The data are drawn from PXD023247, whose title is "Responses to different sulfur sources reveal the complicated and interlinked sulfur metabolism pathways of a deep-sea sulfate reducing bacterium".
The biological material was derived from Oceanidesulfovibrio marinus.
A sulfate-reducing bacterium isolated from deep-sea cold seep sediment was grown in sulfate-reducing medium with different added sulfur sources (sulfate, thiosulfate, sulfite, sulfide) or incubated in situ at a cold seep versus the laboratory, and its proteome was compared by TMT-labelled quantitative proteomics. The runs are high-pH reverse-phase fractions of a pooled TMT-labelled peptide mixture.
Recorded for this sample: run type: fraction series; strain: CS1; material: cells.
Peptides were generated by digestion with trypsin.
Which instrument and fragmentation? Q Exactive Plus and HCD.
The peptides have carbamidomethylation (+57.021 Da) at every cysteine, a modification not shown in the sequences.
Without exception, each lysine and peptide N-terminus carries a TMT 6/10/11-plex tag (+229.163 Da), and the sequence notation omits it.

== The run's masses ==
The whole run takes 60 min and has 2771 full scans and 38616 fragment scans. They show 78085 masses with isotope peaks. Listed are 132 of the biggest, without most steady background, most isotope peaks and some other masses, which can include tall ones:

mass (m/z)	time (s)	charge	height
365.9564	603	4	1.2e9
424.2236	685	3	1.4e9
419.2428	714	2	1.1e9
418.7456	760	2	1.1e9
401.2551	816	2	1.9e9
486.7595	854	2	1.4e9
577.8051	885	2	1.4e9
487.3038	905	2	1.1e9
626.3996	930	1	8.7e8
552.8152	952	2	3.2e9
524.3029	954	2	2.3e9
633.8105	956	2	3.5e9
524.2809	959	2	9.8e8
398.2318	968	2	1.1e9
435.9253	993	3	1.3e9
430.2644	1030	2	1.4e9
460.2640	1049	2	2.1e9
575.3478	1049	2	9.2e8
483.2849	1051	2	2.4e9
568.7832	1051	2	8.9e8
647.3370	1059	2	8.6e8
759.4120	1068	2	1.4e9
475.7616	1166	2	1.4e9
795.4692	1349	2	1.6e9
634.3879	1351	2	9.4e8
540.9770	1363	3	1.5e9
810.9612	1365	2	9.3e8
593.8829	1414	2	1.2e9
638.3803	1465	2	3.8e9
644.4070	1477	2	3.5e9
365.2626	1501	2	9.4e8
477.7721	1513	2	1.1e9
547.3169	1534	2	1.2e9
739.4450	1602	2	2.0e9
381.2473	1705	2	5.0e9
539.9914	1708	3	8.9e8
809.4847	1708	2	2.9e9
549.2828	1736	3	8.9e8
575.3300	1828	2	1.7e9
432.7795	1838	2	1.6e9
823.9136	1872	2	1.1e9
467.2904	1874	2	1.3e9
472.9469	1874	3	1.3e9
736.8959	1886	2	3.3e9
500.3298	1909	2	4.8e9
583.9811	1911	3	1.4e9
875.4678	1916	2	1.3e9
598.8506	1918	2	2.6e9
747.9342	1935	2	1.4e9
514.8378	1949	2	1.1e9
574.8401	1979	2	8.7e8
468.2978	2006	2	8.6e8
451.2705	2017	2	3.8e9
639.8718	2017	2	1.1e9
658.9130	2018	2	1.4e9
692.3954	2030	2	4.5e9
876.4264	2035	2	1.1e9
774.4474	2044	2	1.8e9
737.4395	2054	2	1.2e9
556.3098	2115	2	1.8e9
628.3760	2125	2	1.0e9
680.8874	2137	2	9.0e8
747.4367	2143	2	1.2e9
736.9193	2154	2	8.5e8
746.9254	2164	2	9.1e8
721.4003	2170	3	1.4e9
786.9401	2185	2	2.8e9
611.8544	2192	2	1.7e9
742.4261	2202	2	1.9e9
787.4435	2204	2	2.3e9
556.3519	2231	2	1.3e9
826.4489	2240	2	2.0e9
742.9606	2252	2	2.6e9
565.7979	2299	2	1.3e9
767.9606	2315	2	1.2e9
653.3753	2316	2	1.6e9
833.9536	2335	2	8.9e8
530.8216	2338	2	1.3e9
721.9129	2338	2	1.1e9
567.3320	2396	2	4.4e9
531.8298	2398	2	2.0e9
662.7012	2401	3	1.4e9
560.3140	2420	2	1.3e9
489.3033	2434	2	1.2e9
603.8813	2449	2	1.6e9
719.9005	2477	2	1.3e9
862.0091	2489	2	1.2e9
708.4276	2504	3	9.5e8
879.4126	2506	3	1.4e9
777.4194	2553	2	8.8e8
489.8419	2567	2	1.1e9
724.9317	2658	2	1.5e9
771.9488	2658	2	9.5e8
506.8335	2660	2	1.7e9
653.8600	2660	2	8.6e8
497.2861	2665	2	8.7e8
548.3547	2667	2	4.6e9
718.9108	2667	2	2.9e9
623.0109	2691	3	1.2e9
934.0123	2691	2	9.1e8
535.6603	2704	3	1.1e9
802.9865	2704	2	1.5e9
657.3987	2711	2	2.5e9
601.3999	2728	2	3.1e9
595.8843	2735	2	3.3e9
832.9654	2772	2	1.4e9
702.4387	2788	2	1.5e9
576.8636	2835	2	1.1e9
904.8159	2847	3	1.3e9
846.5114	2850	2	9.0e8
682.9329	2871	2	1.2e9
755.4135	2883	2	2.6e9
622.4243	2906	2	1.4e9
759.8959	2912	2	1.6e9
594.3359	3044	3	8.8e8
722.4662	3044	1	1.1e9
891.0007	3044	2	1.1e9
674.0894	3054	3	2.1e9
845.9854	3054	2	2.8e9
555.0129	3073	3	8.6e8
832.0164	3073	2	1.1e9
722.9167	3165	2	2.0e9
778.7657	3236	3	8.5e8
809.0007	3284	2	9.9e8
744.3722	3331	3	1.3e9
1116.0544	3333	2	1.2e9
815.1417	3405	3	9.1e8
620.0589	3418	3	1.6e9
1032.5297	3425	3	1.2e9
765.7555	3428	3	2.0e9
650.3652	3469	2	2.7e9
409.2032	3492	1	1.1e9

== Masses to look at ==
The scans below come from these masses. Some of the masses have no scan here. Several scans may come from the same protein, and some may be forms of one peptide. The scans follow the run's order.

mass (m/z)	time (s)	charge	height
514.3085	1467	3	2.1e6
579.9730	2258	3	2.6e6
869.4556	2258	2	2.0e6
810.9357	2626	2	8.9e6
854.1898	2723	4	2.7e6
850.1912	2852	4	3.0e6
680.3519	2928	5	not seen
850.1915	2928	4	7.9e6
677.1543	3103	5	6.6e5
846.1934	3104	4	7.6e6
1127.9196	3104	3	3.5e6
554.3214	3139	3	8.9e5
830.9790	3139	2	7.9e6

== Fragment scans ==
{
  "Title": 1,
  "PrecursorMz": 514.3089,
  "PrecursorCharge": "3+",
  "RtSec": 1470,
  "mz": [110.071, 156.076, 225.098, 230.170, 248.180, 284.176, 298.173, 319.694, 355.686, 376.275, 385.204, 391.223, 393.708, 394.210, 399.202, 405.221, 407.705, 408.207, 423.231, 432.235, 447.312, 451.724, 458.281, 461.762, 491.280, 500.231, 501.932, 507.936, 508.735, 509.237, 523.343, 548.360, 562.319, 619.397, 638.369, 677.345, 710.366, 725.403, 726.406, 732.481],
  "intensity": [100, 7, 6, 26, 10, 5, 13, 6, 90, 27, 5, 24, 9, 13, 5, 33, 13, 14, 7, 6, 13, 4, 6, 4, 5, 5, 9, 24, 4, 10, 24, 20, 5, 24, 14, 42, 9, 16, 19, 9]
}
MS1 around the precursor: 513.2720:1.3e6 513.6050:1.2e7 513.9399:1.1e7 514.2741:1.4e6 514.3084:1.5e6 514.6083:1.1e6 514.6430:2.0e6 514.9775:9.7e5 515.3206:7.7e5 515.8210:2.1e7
Annotated peaks: [(376.275, "y1 +K"), (447.312, "y2 +A"), (548.360, "y3 +T"), (619.397, "y4 +A"), (732.481, "y5 +I"), (458.281, "b2 +Q(deam)V"), (298.173, "b3 2+ +H"), (710.366, "b4 +D"), (355.686, "b4 2+"), (405.221, "b5 2+ +V"), (461.762, "b6 2+ +I"), (110.071, "imm(H)"), (230.170, "intact tag")]
Best match: Q(deam)VHDVIATAK (confidence 99%)
From: Adenylosuccinate lyase (DQK91_02565, A0A6P1ZM09)

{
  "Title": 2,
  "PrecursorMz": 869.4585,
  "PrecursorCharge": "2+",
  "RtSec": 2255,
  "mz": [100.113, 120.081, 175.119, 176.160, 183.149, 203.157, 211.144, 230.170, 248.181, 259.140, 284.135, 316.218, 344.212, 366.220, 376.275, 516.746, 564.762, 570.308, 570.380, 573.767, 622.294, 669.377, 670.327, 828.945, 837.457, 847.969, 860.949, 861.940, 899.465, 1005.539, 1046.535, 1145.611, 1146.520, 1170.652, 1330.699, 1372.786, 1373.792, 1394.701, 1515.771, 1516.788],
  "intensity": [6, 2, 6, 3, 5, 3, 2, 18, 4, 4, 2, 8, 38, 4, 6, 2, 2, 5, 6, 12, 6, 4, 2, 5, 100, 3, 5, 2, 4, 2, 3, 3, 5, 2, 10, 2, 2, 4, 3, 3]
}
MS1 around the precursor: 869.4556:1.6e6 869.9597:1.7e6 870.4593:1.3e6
Annotated peaks: [(175.119, "y1 +R"), (1394.701, "y12"), (344.212, "b1 +N"), (570.308, "b3 +PE"), (669.377, "b4 +V"), (899.465, "b6 +TE"), (1046.535, "b7 +F"), (1145.611, "b8 +V"), (259.140, "y2-NH3"), (1005.539, "y9-CH4SO"), (1330.699, "y12-CH4SO"), (316.218, "a1"), (837.457, "precursor-CH4SO 2+"), (860.949, "precursor-NH3 2+"), (120.081, "imm(F)"), (230.170, "intact tag")]
Best match: NPEVTEFVVAM(ox)TR (confidence 99%)
From: Adenylosuccinate lyase (DQK91_02565, A0A6P1ZM09)

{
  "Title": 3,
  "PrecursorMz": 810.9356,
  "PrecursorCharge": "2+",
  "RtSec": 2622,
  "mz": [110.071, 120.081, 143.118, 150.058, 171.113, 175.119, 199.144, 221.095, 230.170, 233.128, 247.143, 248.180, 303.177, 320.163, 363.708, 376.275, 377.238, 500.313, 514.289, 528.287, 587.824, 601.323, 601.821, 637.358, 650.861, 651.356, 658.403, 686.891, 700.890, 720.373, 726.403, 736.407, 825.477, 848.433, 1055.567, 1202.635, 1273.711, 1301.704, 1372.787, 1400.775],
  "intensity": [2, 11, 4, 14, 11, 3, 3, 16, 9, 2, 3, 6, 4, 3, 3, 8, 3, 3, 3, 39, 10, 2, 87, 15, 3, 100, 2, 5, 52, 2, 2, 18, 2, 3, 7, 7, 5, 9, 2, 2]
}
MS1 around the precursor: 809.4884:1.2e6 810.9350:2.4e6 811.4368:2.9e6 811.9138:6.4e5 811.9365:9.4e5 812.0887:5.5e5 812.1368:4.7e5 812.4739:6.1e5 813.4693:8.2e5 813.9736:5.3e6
Annotated peaks: [(150.058, "y1 +M"), (221.095, "y2 +A"), (320.163, "y3 +V"), (500.313, "b2 +RN"), (726.403, "b4 +PE"), (825.477, "b5 +V"), (1055.567, "b7 +TE"), (528.287, "b7 2+"), (1202.635, "b8 +F"), (601.821, "b8 2+"), (1301.704, "b9 +V"), (651.356, "b9 2+"), (1400.775, "b10 +V"), (700.890, "b10 2+"), (736.407, "b11 2+ +A"), (1273.711, "a9"), (143.118, "int(VA-CO)"), (171.113, "int(VA)"), (199.144, "int(VV)"), (247.143, "int(FV)"), (120.081, "imm(F)"), (230.170, "intact tag")]
Best match: RNPEVTEFVVAM (confidence 99%)
From: Adenylosuccinate lyase (DQK91_02565, A0A6P1ZM09)

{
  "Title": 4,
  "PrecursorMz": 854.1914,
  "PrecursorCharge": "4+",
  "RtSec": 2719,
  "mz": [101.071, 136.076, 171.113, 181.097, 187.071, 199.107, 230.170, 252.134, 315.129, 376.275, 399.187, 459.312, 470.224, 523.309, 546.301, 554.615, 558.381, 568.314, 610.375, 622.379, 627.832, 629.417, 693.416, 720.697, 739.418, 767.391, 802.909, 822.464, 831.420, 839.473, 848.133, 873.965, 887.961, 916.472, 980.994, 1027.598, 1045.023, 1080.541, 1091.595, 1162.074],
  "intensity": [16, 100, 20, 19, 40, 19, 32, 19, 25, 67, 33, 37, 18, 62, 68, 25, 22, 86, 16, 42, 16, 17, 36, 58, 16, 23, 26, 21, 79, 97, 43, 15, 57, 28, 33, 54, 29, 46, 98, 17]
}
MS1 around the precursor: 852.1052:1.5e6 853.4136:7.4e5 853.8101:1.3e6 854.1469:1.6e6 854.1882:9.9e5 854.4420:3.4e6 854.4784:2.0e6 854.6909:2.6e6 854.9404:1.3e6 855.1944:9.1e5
Annotated peaks: [(376.275, "y1 +K"), (523.309, "y2 +M(ox)"), (622.379, "y3 +V"), (693.416, "y4 +A"), (822.464, "y5 +E"), (1091.595, "y8 +PTA"), (546.301, "y8 2+"), (627.832, "y9 2+ +Y"), (767.391, "b13 2+"), (802.909, "b14 2+ +A"), (831.420, "b15 2+ +G"), (887.961, "b16 2+ +L"), (916.472, "b17 2+ +G"), (980.994, "b18 2+ +E"), (1045.023, "b19 2+ +Q"), (1080.541, "b20 2+ +A"), (1162.074, "b21 2+ +Y"), (459.312, "y2-CH4SO"), (558.381, "y3-CH4SO"), (629.417, "y4-CH4SO"), (1027.598, "y8-CH4SO"), (171.113, "int(GL)"), (181.097, "int(PT-H2O)"), (187.071, "int(GE)"), (199.107, "int(PT)"), (315.129, "int(GEQ)"), (399.187, "int(PTAE)"), (470.224, "int(PTAEA)"), (101.071, "imm(Q)"), (136.076, "imm(Y)"), (230.170, "intact tag")]
Best match: VFVGM(ox)LHGGTGTMAGLGEQAYPTAEAVM(ox)K (confidence 80%) or VFVGMLHGGTGTM(ox)AGLGEQAYPTAEAVM(ox)K (confidence 20%)
Localization is not certain.
From: Adenylosuccinate lyase (DQK91_02565, A0A6P1ZM09)

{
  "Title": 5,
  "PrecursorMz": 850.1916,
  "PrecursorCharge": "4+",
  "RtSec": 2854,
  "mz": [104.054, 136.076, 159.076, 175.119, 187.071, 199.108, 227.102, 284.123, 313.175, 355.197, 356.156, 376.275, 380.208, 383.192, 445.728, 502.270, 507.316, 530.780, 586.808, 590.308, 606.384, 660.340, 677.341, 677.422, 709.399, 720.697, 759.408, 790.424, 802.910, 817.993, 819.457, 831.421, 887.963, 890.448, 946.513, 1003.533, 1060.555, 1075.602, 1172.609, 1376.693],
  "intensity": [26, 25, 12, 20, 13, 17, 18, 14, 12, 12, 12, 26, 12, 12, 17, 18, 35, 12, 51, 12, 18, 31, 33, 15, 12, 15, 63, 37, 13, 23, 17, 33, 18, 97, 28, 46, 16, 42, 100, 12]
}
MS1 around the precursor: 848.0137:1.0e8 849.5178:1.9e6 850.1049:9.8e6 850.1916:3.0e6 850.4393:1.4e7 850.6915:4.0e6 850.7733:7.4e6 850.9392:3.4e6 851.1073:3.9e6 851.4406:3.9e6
Annotated peaks: [(376.275, "y1 +K"), (507.316, "y2 +M"), (606.384, "y3 +V"), (677.422, "y4 +A"), (1075.602, "y8"), (802.910, "b14 2+"), (831.421, "b15 2+ +G"), (887.963, "b16 2+ +L"), (104.054, "imm(M)"), (136.076, "imm(Y)")]
Best match: VFVGM(ox)LHGGTGTMAGLGEQAYPTAEAVMK (confidence 75%) or VFVGMLHGGTGTM(ox)AGLGEQAYPTAEAVMK (confidence 15%)
Localization is not certain.
From: Adenylosuccinate lyase (DQK91_02565, A0A6P1ZM09)
Looks chimeric with: SEVDVMIGTGGTPEGVLSACAIR (3+), giving y1 175.119, y5 590.308, b4 660.340, y6 677.341, b5 759.408, y7 790.424, b6 890.448, y9 946.513, b7 1003.533, b8 1060.555, y11 1172.609, b12 1376.693

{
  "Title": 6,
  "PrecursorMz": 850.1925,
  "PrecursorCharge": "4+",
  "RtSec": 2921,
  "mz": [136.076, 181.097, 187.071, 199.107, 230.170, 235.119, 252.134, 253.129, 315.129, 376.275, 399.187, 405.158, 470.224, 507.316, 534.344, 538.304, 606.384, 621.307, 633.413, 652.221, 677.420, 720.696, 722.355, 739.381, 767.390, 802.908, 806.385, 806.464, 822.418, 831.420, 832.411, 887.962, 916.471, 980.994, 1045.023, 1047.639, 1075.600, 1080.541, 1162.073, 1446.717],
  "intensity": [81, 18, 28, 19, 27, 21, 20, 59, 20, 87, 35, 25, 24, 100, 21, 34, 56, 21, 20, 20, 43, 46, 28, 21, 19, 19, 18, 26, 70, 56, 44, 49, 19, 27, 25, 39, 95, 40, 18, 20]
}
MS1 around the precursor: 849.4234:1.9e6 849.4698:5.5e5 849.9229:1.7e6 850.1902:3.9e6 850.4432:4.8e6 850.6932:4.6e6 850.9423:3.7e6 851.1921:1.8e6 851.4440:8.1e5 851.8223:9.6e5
Annotated peaks: [(376.275, "y1 +K"), (507.316, "y2 +M"), (606.384, "y3 +V"), (677.420, "y4 +A"), (806.464, "y5 +E"), (1075.600, "y8 +PTA"), (538.304, "y8 2+"), (767.390, "b13 2+"), (802.908, "b14 2+ +A"), (831.420, "b15 2+ +G"), (887.962, "b16 2+ +L"), (916.471, "b17 2+ +G"), (980.994, "b18 2+ +E"), (1045.023, "b19 2+ +Q"), (1080.541, "b20 2+ +A"), (1162.073, "b21 2+ +Y"), (822.418, "b15-H2O 2+"), (181.097, "int(PT-H2O)"), (187.071, "int(GE)"), (199.107, "int(PT)"), (315.129, "int(GEQ)"), (399.187, "int(PTAE)"), (470.224, "int(PTAEA)"), (136.076, "imm(Y)"), (230.170, "intact tag")]
Best match: VFVGM(ox)LHGGTGTMAGLGEQAYPTAEAVMK (confidence 80%) or VFVGMLHGGTGTM(ox)AGLGEQAYPTAEAVMK (confidence 20%)
Localization is not certain.
From: Adenylosuccinate lyase (DQK91_02565, A0A6P1ZM09)

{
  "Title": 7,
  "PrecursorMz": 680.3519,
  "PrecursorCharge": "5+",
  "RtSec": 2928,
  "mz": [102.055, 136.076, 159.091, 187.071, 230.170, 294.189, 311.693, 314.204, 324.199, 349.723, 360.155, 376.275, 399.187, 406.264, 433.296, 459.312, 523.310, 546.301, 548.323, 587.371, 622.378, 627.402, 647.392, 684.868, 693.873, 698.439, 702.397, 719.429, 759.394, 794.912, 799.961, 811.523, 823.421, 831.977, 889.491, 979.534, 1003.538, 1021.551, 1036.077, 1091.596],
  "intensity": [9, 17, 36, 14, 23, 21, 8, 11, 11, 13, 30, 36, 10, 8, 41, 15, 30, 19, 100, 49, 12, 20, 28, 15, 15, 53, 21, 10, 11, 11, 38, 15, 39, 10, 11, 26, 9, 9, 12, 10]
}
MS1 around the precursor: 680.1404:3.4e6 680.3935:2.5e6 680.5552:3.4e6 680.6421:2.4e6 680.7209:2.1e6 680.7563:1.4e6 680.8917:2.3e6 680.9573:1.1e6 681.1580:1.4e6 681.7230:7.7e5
Annotated peaks: [(376.275, "y1 +K"), (523.310, "y2 +M(ox)"), (622.378, "y3 +V"), (311.693, "y3 2+"), (1091.596, "y8"), (546.301, "y8 2+"), (693.873, "b12 2+"), (759.394, "b13 2+ +M"), (794.912, "b14 2+ +A"), (823.421, "b15 2+ +G"), (459.312, "y2-CH4SO"), (684.868, "b12-H2O 2+"), (399.187, "int(PTAE)"), (102.055, "imm(E)"), (136.076, "imm(Y)"), (230.170, "intact tag")]
Best match: VFVGMLHGGTGTMAGLGEQAYPTAEAVM(ox)K (confidence 90%)
From: Adenylosuccinate lyase (DQK91_02565, A0A6P1ZM09)

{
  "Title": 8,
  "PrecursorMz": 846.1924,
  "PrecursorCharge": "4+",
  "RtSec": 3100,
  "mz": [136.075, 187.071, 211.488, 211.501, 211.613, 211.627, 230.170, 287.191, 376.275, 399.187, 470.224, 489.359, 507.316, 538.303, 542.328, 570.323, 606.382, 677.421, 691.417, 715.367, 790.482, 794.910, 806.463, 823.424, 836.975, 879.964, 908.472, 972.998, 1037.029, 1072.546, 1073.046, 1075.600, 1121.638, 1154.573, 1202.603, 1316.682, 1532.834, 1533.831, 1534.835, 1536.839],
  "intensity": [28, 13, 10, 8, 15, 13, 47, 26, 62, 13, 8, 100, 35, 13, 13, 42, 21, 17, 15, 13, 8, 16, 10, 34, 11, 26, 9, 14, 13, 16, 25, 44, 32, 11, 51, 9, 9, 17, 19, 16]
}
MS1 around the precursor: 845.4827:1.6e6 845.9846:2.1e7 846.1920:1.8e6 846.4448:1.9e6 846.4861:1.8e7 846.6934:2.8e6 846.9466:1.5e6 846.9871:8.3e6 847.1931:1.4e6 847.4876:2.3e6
Relative to scan 7, the neutral mass is about 15.98 Da lighter. Shared peaks include that scan's b14 2+, b15 2+ and y1. Shifted by that mass, divided by the ion's charge: that scan's y2 to 507.316, y3 to 606.382, y8 to 1075.600, y8 2+ to 538.303.
Annotated peaks: [(376.275, "y1 +K"), (507.316, "y2 +M"), (606.382, "y3 +V"), (677.421, "y4 +A"), (806.463, "y5 +E"), (1075.600, "y8 +PTA"), (538.303, "y8 2+"), (794.910, "b14 2+"), (823.424, "b15 2+ +G"), (879.964, "b16 2+ +L"), (908.472, "b17 2+ +G"), (972.998, "b18 2+ +E"), (1037.029, "b19 2+ +Q"), (1072.546, "b20 2+ +A"), (1202.603, "b22 2+ +YP"), (187.071, "int(GE)"), (399.187, "int(PTAE)"), (470.224, "int(PTAEA)"), (136.075, "imm(Y)"), (230.170, "intact tag"), (1073.046, "b20 2+ isotope")]
Best match: VFVGMLHGGTGTMAGLGEQAYPTAEAVMK (confidence 99%)
From: Adenylosuccinate lyase (DQK91_02565, A0A6P1ZM09)

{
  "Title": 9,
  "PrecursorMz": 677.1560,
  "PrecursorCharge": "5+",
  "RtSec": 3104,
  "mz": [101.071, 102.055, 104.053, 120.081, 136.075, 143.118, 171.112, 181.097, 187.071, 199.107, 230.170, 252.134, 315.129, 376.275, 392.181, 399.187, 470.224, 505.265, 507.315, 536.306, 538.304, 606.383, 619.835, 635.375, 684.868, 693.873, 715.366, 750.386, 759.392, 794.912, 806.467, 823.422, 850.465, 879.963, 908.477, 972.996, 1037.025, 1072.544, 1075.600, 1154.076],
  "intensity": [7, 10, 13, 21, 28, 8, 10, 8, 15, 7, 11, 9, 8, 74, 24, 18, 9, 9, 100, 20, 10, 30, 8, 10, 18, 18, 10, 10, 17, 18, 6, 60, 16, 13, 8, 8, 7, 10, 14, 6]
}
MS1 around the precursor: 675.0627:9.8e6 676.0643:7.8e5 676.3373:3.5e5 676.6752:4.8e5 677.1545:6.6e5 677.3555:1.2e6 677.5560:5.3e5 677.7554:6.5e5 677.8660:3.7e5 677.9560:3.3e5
Same neutral mass as scan 8, at another charge and at about the same time. Recurring here: scan 8's b19 2+, b20 2+, y1, y2, y3, y5, y8 and y8 2+.
Annotated peaks: [(376.275, "y1 +K"), (507.315, "y2 +M"), (606.383, "y3 +V"), (806.467, "y5 +EA"), (1075.600, "y8 +PTA"), (538.304, "y8 2+"), (619.835, "y9 2+ +Y"), (693.873, "b12 2+"), (759.392, "b13 2+ +M"), (794.912, "b14 2+ +A"), (823.422, "b15 2+ +G"), (879.963, "b16 2+ +L"), (908.477, "b17 2+ +G"), (972.996, "b18 2+ +E"), (1037.025, "b19 2+ +Q"), (1072.544, "b20 2+ +A"), (1154.076, "b21 2+ +Y"), (684.868, "b12-H2O 2+"), (750.386, "b13-H2O 2+"), (143.118, "int(GL-CO)"), (171.112, "int(GL)"), (181.097, "int(PT-H2O)"), (187.071, "int(GE)"), (199.107, "int(PT)"), (315.129, "int(GEQ)"), (399.187, "int(PTAE)"), (470.224, "int(PTAEA)"), (101.071, "imm(Q)"), (102.055, "imm(E)"), (104.053, "imm(M)"), (120.081, "imm(F)"), (136.075, "imm(Y)"), (230.170, "intact tag")]
Best match: VFVGMLHGGTGTMAGLGEQAYPTAEAVMK (confidence 99%)
From: Adenylosuccinate lyase (DQK91_02565, A0A6P1ZM09)

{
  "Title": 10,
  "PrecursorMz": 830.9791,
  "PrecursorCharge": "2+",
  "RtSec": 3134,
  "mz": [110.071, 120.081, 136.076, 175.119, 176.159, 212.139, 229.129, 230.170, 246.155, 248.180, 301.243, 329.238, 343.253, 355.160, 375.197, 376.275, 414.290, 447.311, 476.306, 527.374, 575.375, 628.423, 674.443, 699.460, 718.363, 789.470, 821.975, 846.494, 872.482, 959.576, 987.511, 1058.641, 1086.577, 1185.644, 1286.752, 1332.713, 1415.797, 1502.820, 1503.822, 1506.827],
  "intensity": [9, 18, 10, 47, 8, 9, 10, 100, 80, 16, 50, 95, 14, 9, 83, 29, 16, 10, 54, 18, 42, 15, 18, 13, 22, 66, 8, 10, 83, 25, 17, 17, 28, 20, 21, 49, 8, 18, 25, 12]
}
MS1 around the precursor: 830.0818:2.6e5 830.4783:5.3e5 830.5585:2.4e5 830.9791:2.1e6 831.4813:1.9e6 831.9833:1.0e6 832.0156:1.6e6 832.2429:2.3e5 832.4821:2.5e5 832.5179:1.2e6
Annotated peaks: [(175.119, "y1 +R"), (246.155, "y2 +A"), (375.197, "y3 +E"), (872.482, "y8"), (987.511, "y9 +D"), (1086.577, "y10 +V"), (1185.644, "y11 +V"), (1332.713, "y12 +F"), (329.238, "b1 +V"), (476.306, "b2 +F"), (575.375, "b3 +V"), (674.443, "b4 +V"), (789.470, "b5 +D"), (846.494, "b6 +G"), (959.576, "b7 +L"), (1058.641, "b8 +V"), (1286.752, "b10 +ID"), (1415.797, "b11 +E"), (229.129, "y2-NH3"), (301.243, "a1"), (821.975, "precursor-H2O 2+"), (120.081, "imm(F)"), (230.170, "intact tag")]
Best match: VFVVDGLVIDEAR (confidence 99%)
From: Adenylosuccinate lyase (DQK91_02565, A0A6P1ZM09)

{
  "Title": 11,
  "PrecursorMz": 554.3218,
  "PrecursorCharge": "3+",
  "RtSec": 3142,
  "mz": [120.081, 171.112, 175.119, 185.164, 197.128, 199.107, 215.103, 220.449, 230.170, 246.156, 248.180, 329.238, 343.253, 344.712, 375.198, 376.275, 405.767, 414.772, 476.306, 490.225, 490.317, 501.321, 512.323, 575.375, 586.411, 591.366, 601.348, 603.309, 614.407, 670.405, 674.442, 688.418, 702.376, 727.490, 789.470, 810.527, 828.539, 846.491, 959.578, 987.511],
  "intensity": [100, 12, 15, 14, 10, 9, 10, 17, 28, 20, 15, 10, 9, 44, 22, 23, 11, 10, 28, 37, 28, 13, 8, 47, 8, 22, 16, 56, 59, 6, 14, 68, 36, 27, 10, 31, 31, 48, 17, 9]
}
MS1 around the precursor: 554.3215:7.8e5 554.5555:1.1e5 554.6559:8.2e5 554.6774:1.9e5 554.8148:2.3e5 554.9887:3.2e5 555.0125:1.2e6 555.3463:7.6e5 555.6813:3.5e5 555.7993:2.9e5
Same neutral mass as scan 10, at another charge and at about the same time. The peaks in common include scan 10's b4, b5, b6, b7, y1, y2, y3 and y9.
Annotated peaks: [(175.119, "y1 +R"), (246.156, "y2 +A"), (375.198, "y3 +E"), (490.225, "y4 +D"), (603.309, "y5 +I"), (702.376, "y6 +V"), (987.511, "y9 +DGL"), (329.238, "b1 +V"), (476.306, "b2 +F"), (575.375, "b3 +V"), (674.442, "b4 +V"), (789.470, "b5 +D"), (846.491, "b6 +G"), (959.578, "b7 +L"), (171.112, "int(GL)"), (215.103, "int(VD)"), (120.081, "imm(F)"), (230.170, "intact tag")]
Best match: VFVVDGLVIDEAR (confidence 99%)
From: Adenylosuccinate lyase (DQK91_02565, A0A6P1ZM09)

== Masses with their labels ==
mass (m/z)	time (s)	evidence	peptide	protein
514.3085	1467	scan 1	Q(deam)VHDVIATAK	Adenylosuccinate lyase (A0A6P1ZM09)
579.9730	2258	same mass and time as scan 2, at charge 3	NPEVTEFVVAM(ox)TR	Adenylosuccinate lyase (A0A6P1ZM09)
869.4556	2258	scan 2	NPEVTEFVVAM(ox)TR	Adenylosuccinate lyase (A0A6P1ZM09)
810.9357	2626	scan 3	RNPEVTEFVVAM	Adenylosuccinate lyase (A0A6P1ZM09)
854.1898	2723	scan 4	VFVGM(ox)LHGGTGTMAGLGEQAYPTAEAVM(ox)K (site uncertain)	Adenylosuccinate lyase (A0A6P1ZM09)
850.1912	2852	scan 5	VFVGM(ox)LHGGTGTMAGLGEQAYPTAEAVMK (site uncertain)	Adenylosuccinate lyase (A0A6P1ZM09)
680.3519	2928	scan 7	VFVGMLHGGTGTMAGLGEQAYPTAEAVM(ox)K	Adenylosuccinate lyase (A0A6P1ZM09)
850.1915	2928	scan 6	VFVGM(ox)LHGGTGTMAGLGEQAYPTAEAVMK (site uncertain)	Adenylosuccinate lyase (A0A6P1ZM09)
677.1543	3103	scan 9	VFVGMLHGGTGTMAGLGEQAYPTAEAVMK	Adenylosuccinate lyase (A0A6P1ZM09)
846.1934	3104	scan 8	VFVGMLHGGTGTMAGLGEQAYPTAEAVMK	Adenylosuccinate lyase (A0A6P1ZM09)
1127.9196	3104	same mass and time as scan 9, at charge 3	VFVGMLHGGTGTMAGLGEQAYPTAEAVMK	Adenylosuccinate lyase (A0A6P1ZM09)
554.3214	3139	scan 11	VFVVDGLVIDEAR	Adenylosuccinate lyase (A0A6P1ZM09)
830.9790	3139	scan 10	VFVVDGLVIDEAR	Adenylosuccinate lyase (A0A6P1ZM09)

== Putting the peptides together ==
- Scans 1, 2, 3, 4, 5, 6, 7, 8, 9, 10 and 11: 5 peptides of Adenylosuccinate lyase (DQK91_02565, A0A6P1ZM09). These scans cover residues 188-216, 284-297, 343-355 and 439-448 of its 460 residues.